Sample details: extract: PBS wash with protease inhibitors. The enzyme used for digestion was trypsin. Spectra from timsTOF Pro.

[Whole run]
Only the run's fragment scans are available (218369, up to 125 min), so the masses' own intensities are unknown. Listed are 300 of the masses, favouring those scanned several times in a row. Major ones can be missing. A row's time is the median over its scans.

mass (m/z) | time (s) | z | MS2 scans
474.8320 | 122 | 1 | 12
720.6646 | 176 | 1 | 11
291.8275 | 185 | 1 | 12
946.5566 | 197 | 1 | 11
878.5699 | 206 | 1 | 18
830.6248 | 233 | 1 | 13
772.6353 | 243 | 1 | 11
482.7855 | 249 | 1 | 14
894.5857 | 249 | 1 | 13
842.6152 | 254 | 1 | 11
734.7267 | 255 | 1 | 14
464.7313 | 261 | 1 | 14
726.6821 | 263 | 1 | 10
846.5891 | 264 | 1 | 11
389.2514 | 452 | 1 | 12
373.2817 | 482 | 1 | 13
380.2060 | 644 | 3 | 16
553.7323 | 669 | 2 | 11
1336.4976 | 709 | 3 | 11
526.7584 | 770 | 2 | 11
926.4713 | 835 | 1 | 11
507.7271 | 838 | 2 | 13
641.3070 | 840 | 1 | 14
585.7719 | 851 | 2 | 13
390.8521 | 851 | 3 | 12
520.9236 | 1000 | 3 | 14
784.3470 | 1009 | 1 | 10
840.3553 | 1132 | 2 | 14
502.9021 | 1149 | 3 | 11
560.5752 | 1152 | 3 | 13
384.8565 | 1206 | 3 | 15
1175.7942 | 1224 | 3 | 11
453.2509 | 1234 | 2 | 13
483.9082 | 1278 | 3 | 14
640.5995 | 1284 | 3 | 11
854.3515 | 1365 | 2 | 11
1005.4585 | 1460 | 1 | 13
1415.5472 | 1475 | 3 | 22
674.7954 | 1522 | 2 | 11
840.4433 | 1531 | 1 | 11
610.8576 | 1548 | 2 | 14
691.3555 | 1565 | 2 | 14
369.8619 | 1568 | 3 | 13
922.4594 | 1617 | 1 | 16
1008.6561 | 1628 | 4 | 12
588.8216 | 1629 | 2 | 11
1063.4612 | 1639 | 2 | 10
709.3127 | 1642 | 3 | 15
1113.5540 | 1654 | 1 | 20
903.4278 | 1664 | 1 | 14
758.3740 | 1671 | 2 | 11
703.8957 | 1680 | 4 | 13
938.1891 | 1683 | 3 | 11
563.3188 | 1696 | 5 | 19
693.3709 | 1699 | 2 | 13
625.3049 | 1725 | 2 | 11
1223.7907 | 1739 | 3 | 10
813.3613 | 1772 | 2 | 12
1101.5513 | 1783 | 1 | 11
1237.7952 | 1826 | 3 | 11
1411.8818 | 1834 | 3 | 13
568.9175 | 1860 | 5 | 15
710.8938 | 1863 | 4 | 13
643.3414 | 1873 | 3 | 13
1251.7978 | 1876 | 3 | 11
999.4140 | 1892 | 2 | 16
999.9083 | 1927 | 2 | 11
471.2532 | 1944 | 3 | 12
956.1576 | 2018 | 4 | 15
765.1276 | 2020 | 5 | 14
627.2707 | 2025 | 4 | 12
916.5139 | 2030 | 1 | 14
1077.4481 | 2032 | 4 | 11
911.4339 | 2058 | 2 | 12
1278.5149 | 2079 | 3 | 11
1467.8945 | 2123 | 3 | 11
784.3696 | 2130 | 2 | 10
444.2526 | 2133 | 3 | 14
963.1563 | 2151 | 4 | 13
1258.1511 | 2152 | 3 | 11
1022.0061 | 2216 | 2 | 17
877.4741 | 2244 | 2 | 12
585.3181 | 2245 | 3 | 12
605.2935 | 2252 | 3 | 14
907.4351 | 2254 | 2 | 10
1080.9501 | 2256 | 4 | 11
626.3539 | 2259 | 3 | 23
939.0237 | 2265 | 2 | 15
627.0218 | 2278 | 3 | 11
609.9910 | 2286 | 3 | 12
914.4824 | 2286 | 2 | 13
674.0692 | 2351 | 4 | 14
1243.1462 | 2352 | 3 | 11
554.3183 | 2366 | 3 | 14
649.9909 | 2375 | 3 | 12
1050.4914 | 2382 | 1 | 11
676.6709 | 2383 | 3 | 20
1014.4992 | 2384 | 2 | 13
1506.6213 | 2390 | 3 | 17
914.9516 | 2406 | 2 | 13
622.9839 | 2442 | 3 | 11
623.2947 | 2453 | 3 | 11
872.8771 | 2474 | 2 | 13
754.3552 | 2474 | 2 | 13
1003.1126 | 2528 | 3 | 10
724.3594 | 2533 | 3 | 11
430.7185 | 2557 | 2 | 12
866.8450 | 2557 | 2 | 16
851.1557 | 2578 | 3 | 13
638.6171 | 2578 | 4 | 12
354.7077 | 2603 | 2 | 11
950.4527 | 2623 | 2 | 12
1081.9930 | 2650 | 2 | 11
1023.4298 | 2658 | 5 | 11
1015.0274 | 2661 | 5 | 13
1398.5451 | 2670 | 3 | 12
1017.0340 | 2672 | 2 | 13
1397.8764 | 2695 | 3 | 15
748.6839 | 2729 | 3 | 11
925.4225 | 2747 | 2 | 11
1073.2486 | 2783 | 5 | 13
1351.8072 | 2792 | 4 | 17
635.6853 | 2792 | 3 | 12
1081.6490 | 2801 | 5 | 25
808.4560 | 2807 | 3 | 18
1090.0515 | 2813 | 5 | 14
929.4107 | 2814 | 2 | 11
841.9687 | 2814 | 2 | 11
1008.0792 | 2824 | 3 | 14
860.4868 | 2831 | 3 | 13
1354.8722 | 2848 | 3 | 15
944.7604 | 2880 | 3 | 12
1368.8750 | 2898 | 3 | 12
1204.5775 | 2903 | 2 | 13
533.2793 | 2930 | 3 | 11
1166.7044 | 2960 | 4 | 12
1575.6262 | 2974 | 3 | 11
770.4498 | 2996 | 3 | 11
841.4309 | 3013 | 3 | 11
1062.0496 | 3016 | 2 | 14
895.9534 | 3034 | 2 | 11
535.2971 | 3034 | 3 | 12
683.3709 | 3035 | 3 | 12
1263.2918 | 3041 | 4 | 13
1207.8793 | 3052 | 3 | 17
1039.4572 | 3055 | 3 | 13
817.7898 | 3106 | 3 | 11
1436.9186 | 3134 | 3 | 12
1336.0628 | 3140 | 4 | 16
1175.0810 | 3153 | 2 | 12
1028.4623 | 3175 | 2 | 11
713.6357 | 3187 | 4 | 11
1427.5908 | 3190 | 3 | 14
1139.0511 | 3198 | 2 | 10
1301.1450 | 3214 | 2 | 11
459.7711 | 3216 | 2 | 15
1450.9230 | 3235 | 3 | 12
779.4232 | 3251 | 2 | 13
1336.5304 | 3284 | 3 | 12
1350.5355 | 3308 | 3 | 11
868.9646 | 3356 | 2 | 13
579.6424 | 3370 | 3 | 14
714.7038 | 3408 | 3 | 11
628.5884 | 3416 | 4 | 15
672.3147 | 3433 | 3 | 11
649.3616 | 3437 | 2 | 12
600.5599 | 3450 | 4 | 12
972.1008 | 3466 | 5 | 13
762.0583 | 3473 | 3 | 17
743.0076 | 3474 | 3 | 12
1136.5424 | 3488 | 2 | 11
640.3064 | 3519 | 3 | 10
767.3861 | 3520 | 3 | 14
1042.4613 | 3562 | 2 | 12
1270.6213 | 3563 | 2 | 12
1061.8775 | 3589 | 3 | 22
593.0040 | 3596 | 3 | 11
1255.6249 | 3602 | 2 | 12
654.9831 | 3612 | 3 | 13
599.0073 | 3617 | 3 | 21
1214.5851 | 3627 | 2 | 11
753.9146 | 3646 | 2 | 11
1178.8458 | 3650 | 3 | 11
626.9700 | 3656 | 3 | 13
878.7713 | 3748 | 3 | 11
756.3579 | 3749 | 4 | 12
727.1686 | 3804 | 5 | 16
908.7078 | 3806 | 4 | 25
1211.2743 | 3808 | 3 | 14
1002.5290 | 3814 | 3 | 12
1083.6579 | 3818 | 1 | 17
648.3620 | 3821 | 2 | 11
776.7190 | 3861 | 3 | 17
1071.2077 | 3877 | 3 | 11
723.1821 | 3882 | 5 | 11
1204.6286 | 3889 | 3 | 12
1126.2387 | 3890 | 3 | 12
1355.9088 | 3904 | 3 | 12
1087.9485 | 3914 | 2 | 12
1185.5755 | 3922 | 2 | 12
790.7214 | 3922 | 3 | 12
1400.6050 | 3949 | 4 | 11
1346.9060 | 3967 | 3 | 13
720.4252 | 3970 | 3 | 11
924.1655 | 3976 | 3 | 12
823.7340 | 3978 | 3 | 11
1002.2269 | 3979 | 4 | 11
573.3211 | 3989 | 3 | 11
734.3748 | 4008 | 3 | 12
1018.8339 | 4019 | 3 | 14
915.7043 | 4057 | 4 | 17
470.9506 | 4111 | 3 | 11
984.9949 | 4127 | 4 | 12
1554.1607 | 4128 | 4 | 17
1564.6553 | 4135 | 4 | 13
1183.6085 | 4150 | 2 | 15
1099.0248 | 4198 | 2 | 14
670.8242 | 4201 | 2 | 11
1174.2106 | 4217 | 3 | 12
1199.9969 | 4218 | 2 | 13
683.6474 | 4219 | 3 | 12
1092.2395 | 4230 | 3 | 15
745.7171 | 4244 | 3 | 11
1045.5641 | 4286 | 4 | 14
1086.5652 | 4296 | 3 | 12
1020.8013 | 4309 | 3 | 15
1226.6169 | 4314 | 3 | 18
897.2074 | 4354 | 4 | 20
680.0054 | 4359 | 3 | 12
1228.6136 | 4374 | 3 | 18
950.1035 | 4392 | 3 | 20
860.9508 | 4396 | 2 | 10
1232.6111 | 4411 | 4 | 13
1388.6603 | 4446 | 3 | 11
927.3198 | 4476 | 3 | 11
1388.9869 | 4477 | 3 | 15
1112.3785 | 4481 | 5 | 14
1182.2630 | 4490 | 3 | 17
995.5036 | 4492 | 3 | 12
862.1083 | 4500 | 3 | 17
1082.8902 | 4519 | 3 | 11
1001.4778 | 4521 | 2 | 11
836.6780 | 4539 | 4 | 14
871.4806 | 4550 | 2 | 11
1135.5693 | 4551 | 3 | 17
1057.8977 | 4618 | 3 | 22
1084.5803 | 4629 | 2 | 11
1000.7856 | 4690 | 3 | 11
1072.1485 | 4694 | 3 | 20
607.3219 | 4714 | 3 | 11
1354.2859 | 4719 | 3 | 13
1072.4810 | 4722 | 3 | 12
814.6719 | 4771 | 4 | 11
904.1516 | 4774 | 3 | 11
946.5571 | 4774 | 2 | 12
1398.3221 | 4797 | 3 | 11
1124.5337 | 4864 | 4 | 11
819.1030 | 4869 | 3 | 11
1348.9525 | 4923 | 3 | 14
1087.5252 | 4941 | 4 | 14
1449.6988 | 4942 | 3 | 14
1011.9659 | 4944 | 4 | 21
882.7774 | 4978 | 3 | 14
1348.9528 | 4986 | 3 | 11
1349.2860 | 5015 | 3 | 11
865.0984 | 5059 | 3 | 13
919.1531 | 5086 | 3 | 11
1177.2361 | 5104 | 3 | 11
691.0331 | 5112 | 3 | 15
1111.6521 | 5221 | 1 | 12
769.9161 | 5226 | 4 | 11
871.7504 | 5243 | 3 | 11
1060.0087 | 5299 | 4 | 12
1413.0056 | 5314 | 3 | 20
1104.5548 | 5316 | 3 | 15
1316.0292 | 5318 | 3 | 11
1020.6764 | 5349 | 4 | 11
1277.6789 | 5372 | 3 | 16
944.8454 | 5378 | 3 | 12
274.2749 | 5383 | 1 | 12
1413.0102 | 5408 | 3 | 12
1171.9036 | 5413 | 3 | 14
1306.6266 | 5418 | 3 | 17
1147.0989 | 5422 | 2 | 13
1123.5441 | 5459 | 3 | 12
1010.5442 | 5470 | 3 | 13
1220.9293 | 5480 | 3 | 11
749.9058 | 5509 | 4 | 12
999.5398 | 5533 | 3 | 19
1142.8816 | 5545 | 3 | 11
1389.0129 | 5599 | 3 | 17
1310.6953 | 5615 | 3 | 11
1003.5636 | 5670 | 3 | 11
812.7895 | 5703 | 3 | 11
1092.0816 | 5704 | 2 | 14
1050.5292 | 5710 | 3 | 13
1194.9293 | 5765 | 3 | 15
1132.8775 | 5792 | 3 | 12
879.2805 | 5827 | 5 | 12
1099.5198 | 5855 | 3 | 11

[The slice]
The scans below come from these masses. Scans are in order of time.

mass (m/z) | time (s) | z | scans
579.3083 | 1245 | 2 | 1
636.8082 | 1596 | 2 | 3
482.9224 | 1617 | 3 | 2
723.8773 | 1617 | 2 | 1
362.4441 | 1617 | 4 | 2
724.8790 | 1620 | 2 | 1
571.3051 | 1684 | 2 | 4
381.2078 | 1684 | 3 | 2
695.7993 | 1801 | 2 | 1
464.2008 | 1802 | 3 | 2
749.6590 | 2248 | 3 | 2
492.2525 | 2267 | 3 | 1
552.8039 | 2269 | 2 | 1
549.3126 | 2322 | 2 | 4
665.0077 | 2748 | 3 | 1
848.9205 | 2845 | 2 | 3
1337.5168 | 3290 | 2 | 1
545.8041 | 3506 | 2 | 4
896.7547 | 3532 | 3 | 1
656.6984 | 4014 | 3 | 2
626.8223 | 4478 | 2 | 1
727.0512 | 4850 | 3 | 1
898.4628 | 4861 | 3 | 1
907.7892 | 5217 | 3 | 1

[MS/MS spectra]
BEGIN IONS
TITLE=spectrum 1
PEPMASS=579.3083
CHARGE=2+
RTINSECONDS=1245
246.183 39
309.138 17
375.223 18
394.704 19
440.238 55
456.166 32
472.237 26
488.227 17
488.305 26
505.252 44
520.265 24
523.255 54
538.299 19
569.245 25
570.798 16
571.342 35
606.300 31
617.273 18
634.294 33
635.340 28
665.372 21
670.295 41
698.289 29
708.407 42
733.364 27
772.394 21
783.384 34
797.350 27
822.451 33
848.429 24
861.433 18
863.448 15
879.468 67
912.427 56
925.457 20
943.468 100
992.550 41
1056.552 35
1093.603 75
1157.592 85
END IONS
Annotation: {"y2 +VK": 246.18, "y3 +E": 375.22, "y4 +I": 488.31, "y5 +M[+15.9949]": 635.34, "y6 +H": 772.39, "y8 +GN": 943.47, "y8 2+": 472.24, "y9 +L": 1056.55, "b5": 523.26, "b6 +M[+15.9949]": 670.30, "b7 +I": 783.38, "b8 +E": 912.43, "y5-CH4SO": 571.34, "y6-CH4SO": 708.41, "y7-CH4SO": 822.45, "y8-CH4SO": 879.47, "y8-H2O": 925.46, "y8-CH4SO 2+": 440.24, "y9-CH4SO": 992.55, "y9-NH3 2+": 520.27, "b5-H2O": 505.25, "b6-CH4SO": 606.30, "b8-CH4SO": 848.43, "precursor-NH3 2+": 570.80, "precursor": 1157.59, "internal-GNHM[+15.9949]": 456.17}
Match: TLGNHM[+15.9949]IEVK (firm, 99%)

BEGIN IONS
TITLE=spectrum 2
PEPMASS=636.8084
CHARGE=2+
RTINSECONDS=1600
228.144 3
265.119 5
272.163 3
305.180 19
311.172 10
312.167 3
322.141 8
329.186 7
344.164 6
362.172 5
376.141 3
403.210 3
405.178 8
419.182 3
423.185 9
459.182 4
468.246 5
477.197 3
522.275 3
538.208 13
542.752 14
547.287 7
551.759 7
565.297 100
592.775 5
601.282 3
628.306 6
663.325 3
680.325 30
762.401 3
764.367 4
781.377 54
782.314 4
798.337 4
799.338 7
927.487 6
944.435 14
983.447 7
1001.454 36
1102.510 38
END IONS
Annotation: {"y3 +TGK": 305.18, "y4 +Y": 468.25, "y5 +P": 565.30, "y6 +D": 680.33, "y7 +T": 781.38, "y8 +Y": 944.44, "y9 +G": 1001.45, "y10 +T": 1102.51, "y10 2+": 551.76, "y11 2+ +V": 601.28, "b3 +AVT": 272.16, "b4 +G": 329.19, "y5-H2O": 547.29, "y9-H2O": 983.45, "y10-H2O 2+": 542.75, "y11-NH3 2+": 592.78, "b4-H2O": 311.17, "precursor-NH3 2+": 628.31, "internal-YT": 265.12, "internal-TGY": 322.14, "internal-PYT-H2O": 344.16, "internal-PYT": 362.17, "internal-TGYT": 423.19, "internal-YTDP": 477.20}
Match: AVTGYTDPYTGK (firm, 99%)

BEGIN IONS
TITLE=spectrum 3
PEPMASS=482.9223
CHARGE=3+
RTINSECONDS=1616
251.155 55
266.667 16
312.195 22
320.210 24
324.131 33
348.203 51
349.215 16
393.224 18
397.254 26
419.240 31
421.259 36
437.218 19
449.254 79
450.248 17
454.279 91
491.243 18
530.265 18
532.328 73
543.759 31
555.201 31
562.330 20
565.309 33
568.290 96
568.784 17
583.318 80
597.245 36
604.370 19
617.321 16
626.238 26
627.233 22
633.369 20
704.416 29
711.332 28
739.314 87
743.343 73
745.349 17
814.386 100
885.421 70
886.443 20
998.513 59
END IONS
Annotation: {"y3 +HLK": 397.25, "y4 +G": 454.28, "y5 +E": 583.32, "y6 +C[+57.0215]": 743.34, "y7 +A": 814.39, "y8 +A": 885.42, "y9 +I": 998.51, "y10 2+ +H": 568.29, "b3 +TPL": 312.20, "b4 +H": 449.25, "b5 +I": 562.33, "b6 +A": 633.37, "b7 +A": 704.42, "y5-H2O": 565.31, "y9-NH3 2+": 491.24, "internal-EGH": 324.13, "internal-PLH": 348.20, "internal-HIAA": 393.22}
Match: TPLHIAAC[+57.0215]EGHLK (firm, 99%)

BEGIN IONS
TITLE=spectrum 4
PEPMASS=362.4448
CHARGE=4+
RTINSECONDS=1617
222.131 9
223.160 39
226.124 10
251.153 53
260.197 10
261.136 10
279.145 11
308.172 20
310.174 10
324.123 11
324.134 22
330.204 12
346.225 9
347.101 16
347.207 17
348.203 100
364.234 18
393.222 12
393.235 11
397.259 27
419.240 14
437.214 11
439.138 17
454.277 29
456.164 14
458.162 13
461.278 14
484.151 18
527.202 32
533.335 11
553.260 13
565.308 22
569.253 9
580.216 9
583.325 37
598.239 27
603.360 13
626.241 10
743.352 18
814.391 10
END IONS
The same neutral mass as scan 3, in a different charge state and at about the same time. The peaks in common include that scan's y3, y4, y5, y6 and y7.
Annotation: {"y2 +LK": 260.20, "y3 +H": 397.26, "y4 +G": 454.28, "y5 +E": 583.33, "y6 +C[+57.0215]": 743.35, "y7 +A": 814.39, "y5-H2O": 565.31}
Match: TPLHIAAC[+57.0215]EGHLK (firm, 99%)

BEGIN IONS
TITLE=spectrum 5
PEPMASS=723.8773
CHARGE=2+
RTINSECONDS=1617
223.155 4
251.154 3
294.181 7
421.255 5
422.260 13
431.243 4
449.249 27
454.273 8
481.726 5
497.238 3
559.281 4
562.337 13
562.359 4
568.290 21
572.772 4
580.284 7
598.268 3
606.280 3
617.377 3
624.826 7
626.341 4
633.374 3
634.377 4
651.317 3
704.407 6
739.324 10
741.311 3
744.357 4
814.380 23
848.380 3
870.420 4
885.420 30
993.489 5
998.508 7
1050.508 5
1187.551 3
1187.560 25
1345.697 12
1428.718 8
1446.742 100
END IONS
Same neutral mass as scan 3, in a different charge state and at about the same time. Shared peaks include scan 3's b5, b6, b7, y4, y7, y8, y9 and y10 2+.
Annotation: {"y4": 454.27, "y7 +AC[+57.0215]E": 814.38, "y8 +A": 885.42, "y9 +I": 998.51, "y10 2+ +H": 568.29, "y11 2+ +L": 624.83, "y12 +P": 1345.70, "b4": 449.25, "b5 +I": 562.34, "b6 +A": 633.37, "b7 +A": 704.41, "b9 +C[+57.0215]E": 993.49, "b9 2+": 497.24, "b10 +G": 1050.51, "b11 +H": 1187.56, "y10-H2O 2+": 559.28, "b3-H2O": 294.18, "b4-H2O": 431.24, "a4": 421.26, "precursor": 1446.74}
Match: TPLHIAAC[+57.0215]EGHLK (firm, 99%)

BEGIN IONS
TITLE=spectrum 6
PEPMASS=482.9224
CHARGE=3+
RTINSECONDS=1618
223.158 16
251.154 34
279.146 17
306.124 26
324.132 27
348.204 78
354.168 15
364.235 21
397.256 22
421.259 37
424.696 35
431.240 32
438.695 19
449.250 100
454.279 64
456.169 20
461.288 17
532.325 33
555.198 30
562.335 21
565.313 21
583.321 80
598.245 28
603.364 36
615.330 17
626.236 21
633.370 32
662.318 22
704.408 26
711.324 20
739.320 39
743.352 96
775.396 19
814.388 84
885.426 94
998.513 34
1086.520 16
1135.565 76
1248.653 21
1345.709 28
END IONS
The same precursor as scan 3 and at about the same time. Recurring here: that scan's b7, y3, y4, y5, y6, y7, y8 and y9.
Annotation: {"y3 +HLK": 397.26, "y4 +G": 454.28, "y5 +E": 583.32, "y6 +C[+57.0215]": 743.35, "y7 +A": 814.39, "y8 +A": 885.43, "y9 +I": 998.51, "y10 +H": 1135.57, "y11 +L": 1248.65, "y12 +P": 1345.71, "b4": 449.25, "b5 +I": 562.34, "b6 +A": 633.37, "b7 +A": 704.41, "y5-H2O": 565.31, "b4-H2O": 431.24, "a4": 421.26, "internal-EGH": 324.13, "internal-PLH": 348.20, "internal-LHI": 364.24, "internal-PLHI": 461.29, "internal-PLHIA": 532.33, "internal-PLHIAA": 603.36}
Match: TPLHIAAC[+57.0215]EGHLK (firm, 99%)

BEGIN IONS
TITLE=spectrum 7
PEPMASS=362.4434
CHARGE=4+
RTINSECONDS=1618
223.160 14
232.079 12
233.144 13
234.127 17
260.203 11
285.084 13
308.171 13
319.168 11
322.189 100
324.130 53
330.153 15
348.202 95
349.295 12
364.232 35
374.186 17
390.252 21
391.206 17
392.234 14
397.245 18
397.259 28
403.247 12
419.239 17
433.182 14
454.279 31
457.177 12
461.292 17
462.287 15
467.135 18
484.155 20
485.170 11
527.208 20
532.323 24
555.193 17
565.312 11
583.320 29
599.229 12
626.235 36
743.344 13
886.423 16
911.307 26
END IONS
Same neutral mass as scan 3, in a different charge state and at about the same time. The peaks in common include scan 3's y3, y4, y5 and y6.
Annotation: {"y3 +HLK": 397.26, "y4 +G": 454.28, "y5 +E": 583.32, "y6 +C[+57.0215]": 743.34, "y5-H2O": 565.31}
Match: TPLHIAAC[+57.0215]EGHLK (good, 90%)

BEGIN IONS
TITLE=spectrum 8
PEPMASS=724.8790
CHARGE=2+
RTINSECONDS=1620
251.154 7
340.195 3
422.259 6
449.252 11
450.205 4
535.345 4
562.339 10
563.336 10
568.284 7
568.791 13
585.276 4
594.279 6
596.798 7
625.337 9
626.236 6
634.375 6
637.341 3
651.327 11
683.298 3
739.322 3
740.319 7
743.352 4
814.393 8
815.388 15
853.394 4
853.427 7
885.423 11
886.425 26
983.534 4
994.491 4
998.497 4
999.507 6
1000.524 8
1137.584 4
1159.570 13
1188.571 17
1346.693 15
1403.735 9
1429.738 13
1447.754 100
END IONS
Annotation: {"y6": 743.35, "y7 +A": 814.39, "y8 +A": 885.42, "y9 +I": 998.50, "y10 2+ +H": 568.28, "b4": 449.25, "b5 +I": 562.34, "b11 2+": 594.28, "b11-H2O 2+": 585.28, "y10 2+ 13C": 568.79, "y8 13C": 886.43, "y9 13C": 999.51}
Match: TPLHIAAC[+57.0215]EGHLK selected as M+2 (firm, 99%)

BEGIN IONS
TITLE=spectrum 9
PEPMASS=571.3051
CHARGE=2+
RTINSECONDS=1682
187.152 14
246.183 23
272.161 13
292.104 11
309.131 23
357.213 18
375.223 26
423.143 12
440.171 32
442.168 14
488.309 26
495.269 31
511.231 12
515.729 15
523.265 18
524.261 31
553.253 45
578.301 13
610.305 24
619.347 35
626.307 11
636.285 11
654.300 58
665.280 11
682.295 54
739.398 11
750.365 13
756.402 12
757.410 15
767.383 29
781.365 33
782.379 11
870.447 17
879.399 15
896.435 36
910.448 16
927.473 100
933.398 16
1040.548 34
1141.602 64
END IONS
Relative to scan 1, this peptide measures about 16.01 Da lighter. The peaks in common include that scan's b5, y2, y3 and y4. Shifted by that mass: that scan's b6 to 654.30, b7 to 767.38, b8 to 896.44, y5 to 619.35, y6 to 756.40.
Annotation: {"y2 +VK": 246.18, "y3 +E": 375.22, "y4 +I": 488.31, "y5 +M": 619.35, "y6 +H": 756.40, "y7 +N": 870.45, "y8 +G": 927.47, "y9 +L": 1040.55, "b3 +TLG": 272.16, "b5 +NH": 523.27, "b6 +M": 654.30, "b7 +I": 767.38, "b8 +E": 896.44, "y3-H2O": 357.21, "y8-NH3": 910.45, "b6-H2O": 636.29, "b7-NH3": 750.37, "b8-NH3": 879.40, "a5": 495.27, "a6": 626.31, "precursor": 1141.60, "internal-GNH": 309.13, "internal-GNHM": 440.17, "internal-HMIE": 511.23}
Match: TLGNHMIEVK (firm, 99%)

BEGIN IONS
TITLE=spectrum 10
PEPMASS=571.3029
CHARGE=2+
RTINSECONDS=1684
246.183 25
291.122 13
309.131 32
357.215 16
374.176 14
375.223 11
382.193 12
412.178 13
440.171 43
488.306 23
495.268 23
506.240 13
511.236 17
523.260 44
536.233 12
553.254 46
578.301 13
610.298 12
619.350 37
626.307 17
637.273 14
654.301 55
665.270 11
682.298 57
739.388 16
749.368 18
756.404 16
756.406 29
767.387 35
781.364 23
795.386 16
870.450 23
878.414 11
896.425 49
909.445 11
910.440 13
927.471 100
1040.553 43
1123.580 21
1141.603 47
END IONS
The same precursor as scan 9 and at about the same time. Shared peaks include that scan's y2, y3, y4, y5, y6, y7, y8 and y9.
Annotation: {"y2 +VK": 246.18, "y3 +E": 375.22, "y4 +I": 488.31, "y5 +M": 619.35, "y6 +H": 756.41, "y7 +N": 870.45, "y8 +G": 927.47, "y9 +L": 1040.55, "b5": 523.26, "b6 +M": 654.30, "b7 +I": 767.39, "b8 +E": 896.43, "y3-H2O": 357.22, "y6-NH3": 739.39, "y8-NH3": 910.44, "b5-NH3": 506.24, "b6-NH3": 637.27, "b7-H2O": 749.37, "b8-H2O": 878.41, "a5": 495.27, "a6": 626.31, "precursor": 1141.60, "internal-GNH": 309.13, "internal-MIE": 374.18, "internal-HMI": 382.19, "internal-GNHM": 440.17, "internal-HMIE": 511.24}
Match: TLGNHMIEVK (firm, 99%)

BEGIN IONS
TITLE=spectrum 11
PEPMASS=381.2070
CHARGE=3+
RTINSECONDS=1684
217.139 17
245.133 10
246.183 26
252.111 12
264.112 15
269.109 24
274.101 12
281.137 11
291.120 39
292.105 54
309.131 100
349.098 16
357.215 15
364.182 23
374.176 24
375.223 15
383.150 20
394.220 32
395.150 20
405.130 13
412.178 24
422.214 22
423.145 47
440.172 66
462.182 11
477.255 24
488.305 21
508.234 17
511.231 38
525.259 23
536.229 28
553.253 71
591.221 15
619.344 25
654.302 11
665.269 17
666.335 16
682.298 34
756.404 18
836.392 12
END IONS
Same neutral mass as scan 9, at another charge and at about the same time. The peaks in common include that scan's b6, y2, y3, y4, y5 and y6.
Annotation: {"y2 +VK": 246.18, "y3 +E": 375.22, "y4 +I": 488.31, "y5 +M": 619.34, "y6 +H": 756.40, "b6": 654.30, "y3-H2O": 357.22}
Match: TLGNHMIEVK (good, 90%)

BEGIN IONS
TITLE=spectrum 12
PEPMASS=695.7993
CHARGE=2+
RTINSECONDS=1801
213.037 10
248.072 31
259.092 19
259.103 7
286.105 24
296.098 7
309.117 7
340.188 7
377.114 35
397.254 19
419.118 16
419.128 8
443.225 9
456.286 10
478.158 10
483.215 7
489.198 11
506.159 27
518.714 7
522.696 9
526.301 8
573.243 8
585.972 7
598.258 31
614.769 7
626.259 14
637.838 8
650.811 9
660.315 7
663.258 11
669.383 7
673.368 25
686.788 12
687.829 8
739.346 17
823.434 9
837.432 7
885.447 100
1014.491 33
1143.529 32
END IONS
Annotation: {"y3 +HLK": 397.25, "y4 +E": 526.30, "y5 +F": 673.37, "y7 +PD": 885.45, "y7 2+": 443.23, "y8 +E": 1014.49, "y9 +E": 1143.53, "b2 +SC[+57.0215]": 248.07, "b3 +E": 377.11, "b4 +E": 506.16, "a4": 478.16, "precursor-H2O 2+": 686.79, "internal-EE": 259.09, "internal-EPDF": 489.20, "internal-PDFEH": 626.26, "internal-PDFEHL": 739.35}
Match: SC[+57.0215]EEPDFEHLK (firm, 99%)

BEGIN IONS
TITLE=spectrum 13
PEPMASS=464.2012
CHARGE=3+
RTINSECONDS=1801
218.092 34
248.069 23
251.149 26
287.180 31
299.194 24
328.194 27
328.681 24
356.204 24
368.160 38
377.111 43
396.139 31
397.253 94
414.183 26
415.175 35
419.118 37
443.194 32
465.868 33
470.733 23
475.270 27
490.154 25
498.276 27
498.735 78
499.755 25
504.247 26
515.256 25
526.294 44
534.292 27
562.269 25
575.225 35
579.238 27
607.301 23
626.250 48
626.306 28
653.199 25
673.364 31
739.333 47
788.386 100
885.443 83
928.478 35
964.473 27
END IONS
The same neutral mass as scan 12, at another charge and at about the same time. Shared peaks include scan 12's b2, b3, y3, y4, y5 and y7.
Annotation: {"y3 +HLK": 397.25, "y4 +E": 526.29, "y5 +F": 673.36, "y6 +D": 788.39, "y7 +P": 885.44, "b2 +SC[+57.0215]": 248.07, "b3 +E": 377.11, "internal-C[+57.0215]EE": 419.12, "internal-PDFEH": 626.25, "internal-PDFEHL": 739.33}
Match: SC[+57.0215]EEPDFEHLK (firm, 99%)

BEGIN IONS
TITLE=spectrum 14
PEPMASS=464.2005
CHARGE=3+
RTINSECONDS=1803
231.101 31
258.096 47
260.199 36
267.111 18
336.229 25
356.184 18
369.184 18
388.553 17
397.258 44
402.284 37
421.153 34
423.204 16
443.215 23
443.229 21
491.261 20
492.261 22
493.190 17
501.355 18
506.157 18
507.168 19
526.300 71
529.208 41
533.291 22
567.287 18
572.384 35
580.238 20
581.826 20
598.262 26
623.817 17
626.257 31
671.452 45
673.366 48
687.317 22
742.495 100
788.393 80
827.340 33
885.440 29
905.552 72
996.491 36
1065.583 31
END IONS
Same precursor as scan 13 and at about the same time. Recurring here: scan 13's y3, y4, y5, y6 and y7.
Annotation: {"y2 +LK": 260.20, "y3 +H": 397.26, "y4 +E": 526.30, "y5 +F": 673.37, "y6 +D": 788.39, "y7 +P": 885.44, "y7 2+": 443.23, "b4": 506.16, "y8-H2O": 996.49, "internal-DFEH": 529.21, "internal-PDFEH": 626.26}
Match: SC[+57.0215]EEPDFEHLK (firm, 99%)

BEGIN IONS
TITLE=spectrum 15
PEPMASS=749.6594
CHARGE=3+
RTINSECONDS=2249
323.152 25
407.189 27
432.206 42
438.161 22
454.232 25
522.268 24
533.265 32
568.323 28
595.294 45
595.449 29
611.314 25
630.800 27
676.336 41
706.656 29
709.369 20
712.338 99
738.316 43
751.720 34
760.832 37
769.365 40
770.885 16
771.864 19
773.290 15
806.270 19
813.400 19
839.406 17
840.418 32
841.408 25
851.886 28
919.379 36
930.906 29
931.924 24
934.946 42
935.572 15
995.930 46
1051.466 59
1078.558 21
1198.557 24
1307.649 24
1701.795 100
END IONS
Annotation: {"y4": 522.27, "y6 +PG": 676.34, "y7 +Y": 839.41, "y11 2+": 595.29, "y12 2+ +A": 630.80, "y13 2+ +Y": 712.34, "y14 2+ +N": 769.37, "y16 2+ +C[+57.0215]Y": 930.91, "b6-H2O": 806.27}
Match: EQEC[+57.0215]YNYAGGHVYPGEAFR (good, 90%)

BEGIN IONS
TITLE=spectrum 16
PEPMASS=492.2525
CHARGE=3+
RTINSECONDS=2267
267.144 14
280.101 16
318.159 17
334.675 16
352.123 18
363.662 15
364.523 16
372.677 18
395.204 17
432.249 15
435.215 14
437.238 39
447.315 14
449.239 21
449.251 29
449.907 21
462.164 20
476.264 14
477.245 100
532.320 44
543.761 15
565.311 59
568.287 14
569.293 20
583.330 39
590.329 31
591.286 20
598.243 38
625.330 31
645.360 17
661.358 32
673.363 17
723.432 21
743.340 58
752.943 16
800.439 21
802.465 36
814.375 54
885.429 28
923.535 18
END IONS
Against scan 4, this peptide measures about 27.99 Da heavier. The peaks in common include that scan's y5, y6 and y7.
Annotation: {"y5": 583.33, "y6 +C[+57.0215]": 743.34, "y7 +A": 814.38, "y8 +A": 885.43, "y10 2+ +HI": 568.29, "y12 2+ +PL": 673.36, "y12 3+": 449.24, "b4": 477.25, "b5 +I": 590.33, "b6 +A": 661.36, "y5-H2O": 565.31, "y6-NH3 2+": 363.66, "a4": 449.25, "internal-PLHIA": 532.32}
Match: [+27.9949]-TPLHIAAC[+57.0215]EGHLK (good, 85%); alternatively something unlisted (speculative, 15%)

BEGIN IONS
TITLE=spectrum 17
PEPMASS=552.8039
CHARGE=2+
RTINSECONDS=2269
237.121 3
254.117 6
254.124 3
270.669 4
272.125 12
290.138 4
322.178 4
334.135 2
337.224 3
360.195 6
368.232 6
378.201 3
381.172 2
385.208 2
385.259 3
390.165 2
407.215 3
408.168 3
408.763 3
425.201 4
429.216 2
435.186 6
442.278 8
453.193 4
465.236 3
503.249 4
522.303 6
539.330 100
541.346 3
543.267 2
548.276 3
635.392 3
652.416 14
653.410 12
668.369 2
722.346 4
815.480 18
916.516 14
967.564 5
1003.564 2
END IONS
Annotation: {"y3 +PIR": 385.26, "y4 +G": 442.28, "y5 +P": 539.33, "y6 +L": 652.42, "y7 +Y": 815.48, "y8 +T": 916.52, "y9 +S": 1003.56, "b3 +TST": 290.14, "b4 +Y": 453.19, "y3-NH3": 368.23, "y5-NH3": 522.30, "y6-NH3": 635.39, "b3-H2O": 272.13, "b4-H2O": 435.19, "b5-H2O": 548.28, "a4": 425.20, "internal-TYL-H2O": 360.20, "internal-TYL": 378.20, "internal-STYL": 465.24}
Match: TSTYLPGPIR (firm, 99%)

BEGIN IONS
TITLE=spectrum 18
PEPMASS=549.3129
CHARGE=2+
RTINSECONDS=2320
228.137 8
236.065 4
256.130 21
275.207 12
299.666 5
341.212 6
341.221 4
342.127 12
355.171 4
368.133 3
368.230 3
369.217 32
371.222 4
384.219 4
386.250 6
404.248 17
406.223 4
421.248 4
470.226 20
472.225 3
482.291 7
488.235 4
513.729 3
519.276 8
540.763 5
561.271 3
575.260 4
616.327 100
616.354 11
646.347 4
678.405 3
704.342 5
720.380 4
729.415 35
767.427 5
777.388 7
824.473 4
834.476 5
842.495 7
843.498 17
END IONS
Annotation: {"y3 +KEK": 404.25, "y5 +DP": 616.33, "y6 +L": 729.42, "y7 +L": 842.50, "b2 +[+27.9949]-VQ": 256.13, "b3 +L": 369.22, "b4 +L": 482.29, "y5-H2O 2+": 299.67, "y7-H2O": 824.47, "a2": 228.14, "a3": 341.22, "internal-DPKE": 470.23}
Match: [+27.9949]-VQLLDPKEK (tentative, 55%); alternatively [+27.9949]-VQLLPDKEK (speculative, 30%); alternatively something unlisted (speculative, 15%)

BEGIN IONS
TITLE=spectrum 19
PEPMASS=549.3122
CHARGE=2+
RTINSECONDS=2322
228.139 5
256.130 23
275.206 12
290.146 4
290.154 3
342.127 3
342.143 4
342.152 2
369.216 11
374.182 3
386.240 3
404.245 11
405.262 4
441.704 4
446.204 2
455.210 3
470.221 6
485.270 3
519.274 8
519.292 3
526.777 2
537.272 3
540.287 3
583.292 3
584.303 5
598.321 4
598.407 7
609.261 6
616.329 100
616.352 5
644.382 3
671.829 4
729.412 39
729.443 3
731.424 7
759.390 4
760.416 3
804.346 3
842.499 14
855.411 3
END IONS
Annotation: {"y3 +KEK": 404.25, "y5 +DP": 616.33, "y6 +L": 729.41, "y7 +L": 842.50, "b2 +[+27.9949]-VQ": 256.13, "b3 +L": 369.22, "y3-H2O": 386.24, "y5-H2O": 598.32, "a2": 228.14, "internal-DPKE": 470.22}
Match: [+27.9949]-VQLLDPKEK (fair, 65%); alternatively [+27.9949]-VQLLPDKEK (speculative, 20%); alternatively something unlisted (speculative, 15%)

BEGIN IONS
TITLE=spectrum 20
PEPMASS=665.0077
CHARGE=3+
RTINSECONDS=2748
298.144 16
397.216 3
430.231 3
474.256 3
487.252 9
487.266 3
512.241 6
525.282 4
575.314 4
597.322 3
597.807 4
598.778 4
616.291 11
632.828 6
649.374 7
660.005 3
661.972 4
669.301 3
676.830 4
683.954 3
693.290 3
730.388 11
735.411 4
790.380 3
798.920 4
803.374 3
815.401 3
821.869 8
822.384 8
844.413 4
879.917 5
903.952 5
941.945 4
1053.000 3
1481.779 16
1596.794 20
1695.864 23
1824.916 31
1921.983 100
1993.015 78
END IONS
Annotation: nothing assigned
Match: unknown

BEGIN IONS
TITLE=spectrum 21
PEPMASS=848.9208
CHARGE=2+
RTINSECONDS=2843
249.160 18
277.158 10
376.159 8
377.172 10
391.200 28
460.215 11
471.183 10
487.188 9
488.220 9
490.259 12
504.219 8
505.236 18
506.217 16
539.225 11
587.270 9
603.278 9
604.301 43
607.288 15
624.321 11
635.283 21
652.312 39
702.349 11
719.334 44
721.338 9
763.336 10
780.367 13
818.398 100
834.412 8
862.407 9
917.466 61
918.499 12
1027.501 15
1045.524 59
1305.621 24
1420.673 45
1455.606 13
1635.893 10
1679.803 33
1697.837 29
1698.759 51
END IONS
Annotation: {"y3 +SDR": 377.17, "y4 +L": 490.26, "y5 +N": 604.30, "y6 +D": 719.33, "y7 +V": 818.40, "y8 +V": 917.47, "y9 +Q": 1045.52, "y12 +NNF": 1420.67, "b2 +YI": 277.16, "b3 +N": 391.20, "b4 +N": 505.24, "b5 +F": 652.31, "b6 +Q": 780.37, "y5-NH3": 587.27, "y9-H2O": 1027.50, "b4-NH3": 488.22, "b5-NH3": 635.28, "b6-NH3": 763.34, "b7-NH3": 862.41, "a2": 249.16, "internal-NNF": 376.16, "internal-NNFQ": 504.22}
Match: YINNFQVVDNLSDR (firm, 99%)

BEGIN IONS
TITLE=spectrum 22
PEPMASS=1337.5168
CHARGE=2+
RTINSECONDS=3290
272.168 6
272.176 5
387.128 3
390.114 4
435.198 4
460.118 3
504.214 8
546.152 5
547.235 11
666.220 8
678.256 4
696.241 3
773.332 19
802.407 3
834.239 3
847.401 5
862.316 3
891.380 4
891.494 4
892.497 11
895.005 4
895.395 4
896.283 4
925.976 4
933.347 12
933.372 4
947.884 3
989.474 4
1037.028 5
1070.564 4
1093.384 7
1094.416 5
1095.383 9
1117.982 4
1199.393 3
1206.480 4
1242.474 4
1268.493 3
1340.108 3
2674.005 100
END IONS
Annotation: {"y2 +PR": 272.17, "y4 +C[+57.0215]D": 547.24, "y6 +PE": 773.33, "y7 +C[+57.0215]": 933.35, "y8 +C[+57.0215]": 1093.38, "b10": 1206.48}
Match: MVC[+57.0215]DC[+57.0215]ENPTVDLFC[+57.0215]C[+57.0215]PEC[+57.0215]DPR (good, 90%)

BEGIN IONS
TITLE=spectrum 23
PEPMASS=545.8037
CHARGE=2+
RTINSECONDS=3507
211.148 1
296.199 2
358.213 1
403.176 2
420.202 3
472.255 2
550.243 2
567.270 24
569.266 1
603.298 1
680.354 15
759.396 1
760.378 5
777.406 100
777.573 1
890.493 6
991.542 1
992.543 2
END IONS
Annotation: {"y3 +NMR": 420.20, "y4 +F": 567.27, "y5 +I": 680.35, "y6 +P": 777.41, "y7 +I": 890.49, "y8 +T": 991.54, "y3-NH3": 403.18, "y4-NH3": 550.24, "y6-NH3": 760.38, "b3-H2O": 296.20, "internal-PIF": 358.21, "internal-PIFN": 472.26, "internal-PIFNM": 603.30, "y8 13C": 992.54}
Match: VTIPIFNMR (firm, 99%)

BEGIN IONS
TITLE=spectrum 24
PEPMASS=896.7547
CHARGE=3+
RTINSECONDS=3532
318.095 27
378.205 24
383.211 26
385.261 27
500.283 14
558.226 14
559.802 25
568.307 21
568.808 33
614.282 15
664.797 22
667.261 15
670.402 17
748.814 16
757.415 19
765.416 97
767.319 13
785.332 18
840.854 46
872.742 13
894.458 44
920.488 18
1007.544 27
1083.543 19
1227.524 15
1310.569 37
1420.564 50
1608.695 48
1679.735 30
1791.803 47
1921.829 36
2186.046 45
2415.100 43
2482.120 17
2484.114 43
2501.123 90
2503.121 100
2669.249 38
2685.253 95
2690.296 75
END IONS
Annotation: {"y3 +PIR": 385.26, "y4 +D": 500.28, "y7 +SAV": 757.42, "y8 +Y": 920.49, "y9 +Y": 1083.54, "b11 2+": 558.23}
Match: DGGPTEKDPDCLTYLYYSAVDPIR (good, 90%)

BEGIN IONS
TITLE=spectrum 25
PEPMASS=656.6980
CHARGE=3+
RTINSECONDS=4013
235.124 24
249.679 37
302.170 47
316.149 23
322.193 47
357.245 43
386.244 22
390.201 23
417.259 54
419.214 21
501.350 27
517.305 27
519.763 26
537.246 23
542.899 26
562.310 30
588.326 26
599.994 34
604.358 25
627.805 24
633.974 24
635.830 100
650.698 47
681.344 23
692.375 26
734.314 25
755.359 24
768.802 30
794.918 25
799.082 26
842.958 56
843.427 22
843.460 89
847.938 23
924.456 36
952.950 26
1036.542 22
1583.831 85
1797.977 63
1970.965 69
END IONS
Annotation: {"y4": 517.31, "y8": 1036.54, "y10 2+ +PH": 635.83, "y11 2+ +L": 692.38, "y13 +SL": 1583.83, "y14 2+ +T": 842.96, "y15 +L": 1797.98, "precursor-H2O 3+": 650.70, "internal-LTS": 302.17, "y14 2+ 13C": 843.46}
Match: GLLTSLLPHLYNETQIR (good, 90%)

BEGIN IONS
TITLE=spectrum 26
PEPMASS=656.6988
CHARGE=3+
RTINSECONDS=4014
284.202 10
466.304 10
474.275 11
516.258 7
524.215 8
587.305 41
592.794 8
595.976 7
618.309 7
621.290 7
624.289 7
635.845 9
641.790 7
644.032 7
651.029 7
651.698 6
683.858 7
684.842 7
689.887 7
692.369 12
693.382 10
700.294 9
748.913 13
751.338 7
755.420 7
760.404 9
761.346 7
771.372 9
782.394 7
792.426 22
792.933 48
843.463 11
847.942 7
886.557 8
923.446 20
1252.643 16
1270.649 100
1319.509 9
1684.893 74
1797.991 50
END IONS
Annotation: {"y6": 760.40, "y7 +Y": 923.45, "y9 2+ +HL": 587.31, "y10 +P": 1270.65, "y11 2+ +L": 692.37, "y12 2+ +L": 748.91, "y13 2+ +S": 792.43, "y14 +T": 1684.89, "y15 +L": 1797.99, "b3 +GLL": 284.20, "y10-H2O": 1252.64, "y11-NH3 2+": 683.86, "precursor-NH3 3+": 651.03}
Match: GLLTSLLPHLYNETQIR (firm, 99%)

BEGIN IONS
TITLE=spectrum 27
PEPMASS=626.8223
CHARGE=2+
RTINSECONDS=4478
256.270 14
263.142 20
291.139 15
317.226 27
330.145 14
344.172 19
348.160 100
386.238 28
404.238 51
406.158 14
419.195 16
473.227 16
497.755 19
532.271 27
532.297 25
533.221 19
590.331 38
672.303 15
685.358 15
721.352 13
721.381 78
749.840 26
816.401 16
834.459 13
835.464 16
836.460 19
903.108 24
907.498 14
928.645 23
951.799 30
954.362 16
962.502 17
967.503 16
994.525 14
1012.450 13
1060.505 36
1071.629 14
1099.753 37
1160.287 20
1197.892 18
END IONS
Annotation: {"y3 +LGK": 317.23, "y5 +WS": 590.33, "y6 +M": 721.38, "y7 +L": 834.46, "y9 +GA": 962.50, "b2 +[+27.9949]-VY": 291.14, "b3 +G": 348.16, "b4 +A": 419.20, "b5 +L": 532.27, "y4-H2O": 386.24, "b3-H2O": 330.15, "a2": 263.14}
Match: [+27.9949]-VYGALMWSLGK (good, 90%)

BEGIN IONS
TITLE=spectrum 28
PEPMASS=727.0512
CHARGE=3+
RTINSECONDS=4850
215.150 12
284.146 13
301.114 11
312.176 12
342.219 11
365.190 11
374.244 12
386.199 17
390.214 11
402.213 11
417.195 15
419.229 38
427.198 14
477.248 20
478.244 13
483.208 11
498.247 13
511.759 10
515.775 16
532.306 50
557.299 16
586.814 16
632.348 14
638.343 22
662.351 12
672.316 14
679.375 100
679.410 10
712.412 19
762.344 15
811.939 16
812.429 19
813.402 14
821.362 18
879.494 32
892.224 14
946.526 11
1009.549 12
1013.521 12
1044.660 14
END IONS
Annotation: {"y4": 419.23, "y5 +L": 532.31, "y6 +F": 679.38, "y8 +SL": 879.49, "y6-NH3": 662.35, "internal-LFL": 374.24, "internal-SSLE": 417.20}
Match: VIENLDSLSSLESLFLGTNK (tentative, 60%); alternatively something unlisted (tentative, 40%)

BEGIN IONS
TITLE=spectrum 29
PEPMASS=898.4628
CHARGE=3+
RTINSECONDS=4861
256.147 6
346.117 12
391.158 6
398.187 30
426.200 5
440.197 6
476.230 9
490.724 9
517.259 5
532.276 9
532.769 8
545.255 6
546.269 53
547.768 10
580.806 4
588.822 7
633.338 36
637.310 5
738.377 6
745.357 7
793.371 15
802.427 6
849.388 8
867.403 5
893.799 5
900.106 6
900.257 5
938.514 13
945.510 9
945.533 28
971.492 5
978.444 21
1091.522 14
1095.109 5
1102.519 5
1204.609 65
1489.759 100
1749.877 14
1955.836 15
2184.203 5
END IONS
Annotation: {"y8": 945.53, "y12": 1489.76, "b6": 633.34, "b7 +C[+57.0215]": 793.37, "b9 +GQ": 978.44, "b10 +I": 1091.52, "b10 2+": 546.27, "b11 +I": 1204.61, "b17-NH3 2+": 971.49, "internal-C[+57.0215]GQ": 346.12}
Match: HEPIGVC[+57.0215]GQIIPWNFPLVMTAWK (good, 90%)

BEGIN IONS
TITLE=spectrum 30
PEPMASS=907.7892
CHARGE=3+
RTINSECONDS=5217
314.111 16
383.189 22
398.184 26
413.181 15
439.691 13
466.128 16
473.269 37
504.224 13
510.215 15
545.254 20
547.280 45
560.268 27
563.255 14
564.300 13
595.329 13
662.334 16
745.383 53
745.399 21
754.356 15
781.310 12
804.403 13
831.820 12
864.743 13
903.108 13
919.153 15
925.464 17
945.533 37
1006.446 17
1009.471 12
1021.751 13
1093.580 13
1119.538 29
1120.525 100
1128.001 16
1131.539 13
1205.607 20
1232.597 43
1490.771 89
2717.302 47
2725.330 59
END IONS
Annotation: {"y8": 945.53, "y8 2+": 473.27, "y12 2+": 745.38, "b8 2+": 439.69, "b9 +Q": 1006.45, "b10 +I": 1119.54, "b10 2+": 560.27, "b11 +I": 1232.60, "y21-NH3 2+": 1205.61, "internal-PWN": 398.18, "internal-PWNF": 545.25}
Match: [+27.9949]-HEPIGVC[+57.0215]GQIIPWNFPLVMTAWK (speculative, 35%); alternatively something unlisted (fair, 65%)

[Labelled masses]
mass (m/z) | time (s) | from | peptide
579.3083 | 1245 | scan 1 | TLGNHM[+15.9949]IEVK
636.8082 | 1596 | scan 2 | AVTGYTDPYTGK
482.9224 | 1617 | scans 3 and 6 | TPLHIAAC[+57.0215]EGHLK
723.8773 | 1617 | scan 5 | TPLHIAAC[+57.0215]EGHLK
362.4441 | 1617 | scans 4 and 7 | TPLHIAAC[+57.0215]EGHLK
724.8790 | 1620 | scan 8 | TPLHIAAC[+57.0215]EGHLK selected as M+2
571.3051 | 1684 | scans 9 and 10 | TLGNHMIEVK
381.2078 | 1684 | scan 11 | TLGNHMIEVK
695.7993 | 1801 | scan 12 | SC[+57.0215]EEPDFEHLK
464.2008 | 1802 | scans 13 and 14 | SC[+57.0215]EEPDFEHLK
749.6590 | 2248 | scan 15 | EQEC[+57.0215]YNYAGGHVYPGEAFR
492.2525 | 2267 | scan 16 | [+27.9949]-TPLHIAAC[+57.0215]EGHLK
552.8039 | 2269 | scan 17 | TSTYLPGPIR
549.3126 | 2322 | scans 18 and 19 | [+27.9949]-VQLLDPKEK (uncertain)
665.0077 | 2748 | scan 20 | unassigned
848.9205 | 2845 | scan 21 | YINNFQVVDNLSDR
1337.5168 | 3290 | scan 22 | MVC[+57.0215]DC[+57.0215]ENPTVDLFC[+57.0215]C[+57.0215]PEC[+57.0215]DPR
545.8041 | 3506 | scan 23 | VTIPIFNMR
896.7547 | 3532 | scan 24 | DGGPTEKDPDCLTYLYYSAVDPIR
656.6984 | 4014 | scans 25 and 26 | GLLTSLLPHLYNETQIR
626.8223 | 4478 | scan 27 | [+27.9949]-VYGALMWSLGK
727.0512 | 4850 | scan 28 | VIENLDSLSSLESLFLGTNK (uncertain)
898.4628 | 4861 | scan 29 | HEPIGVC[+57.0215]GQIIPWNFPLVMTAWK
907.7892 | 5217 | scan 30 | [+27.9949]-HEPIGVC[+57.0215]GQIIPWNFPLVMTAWK (only a guess)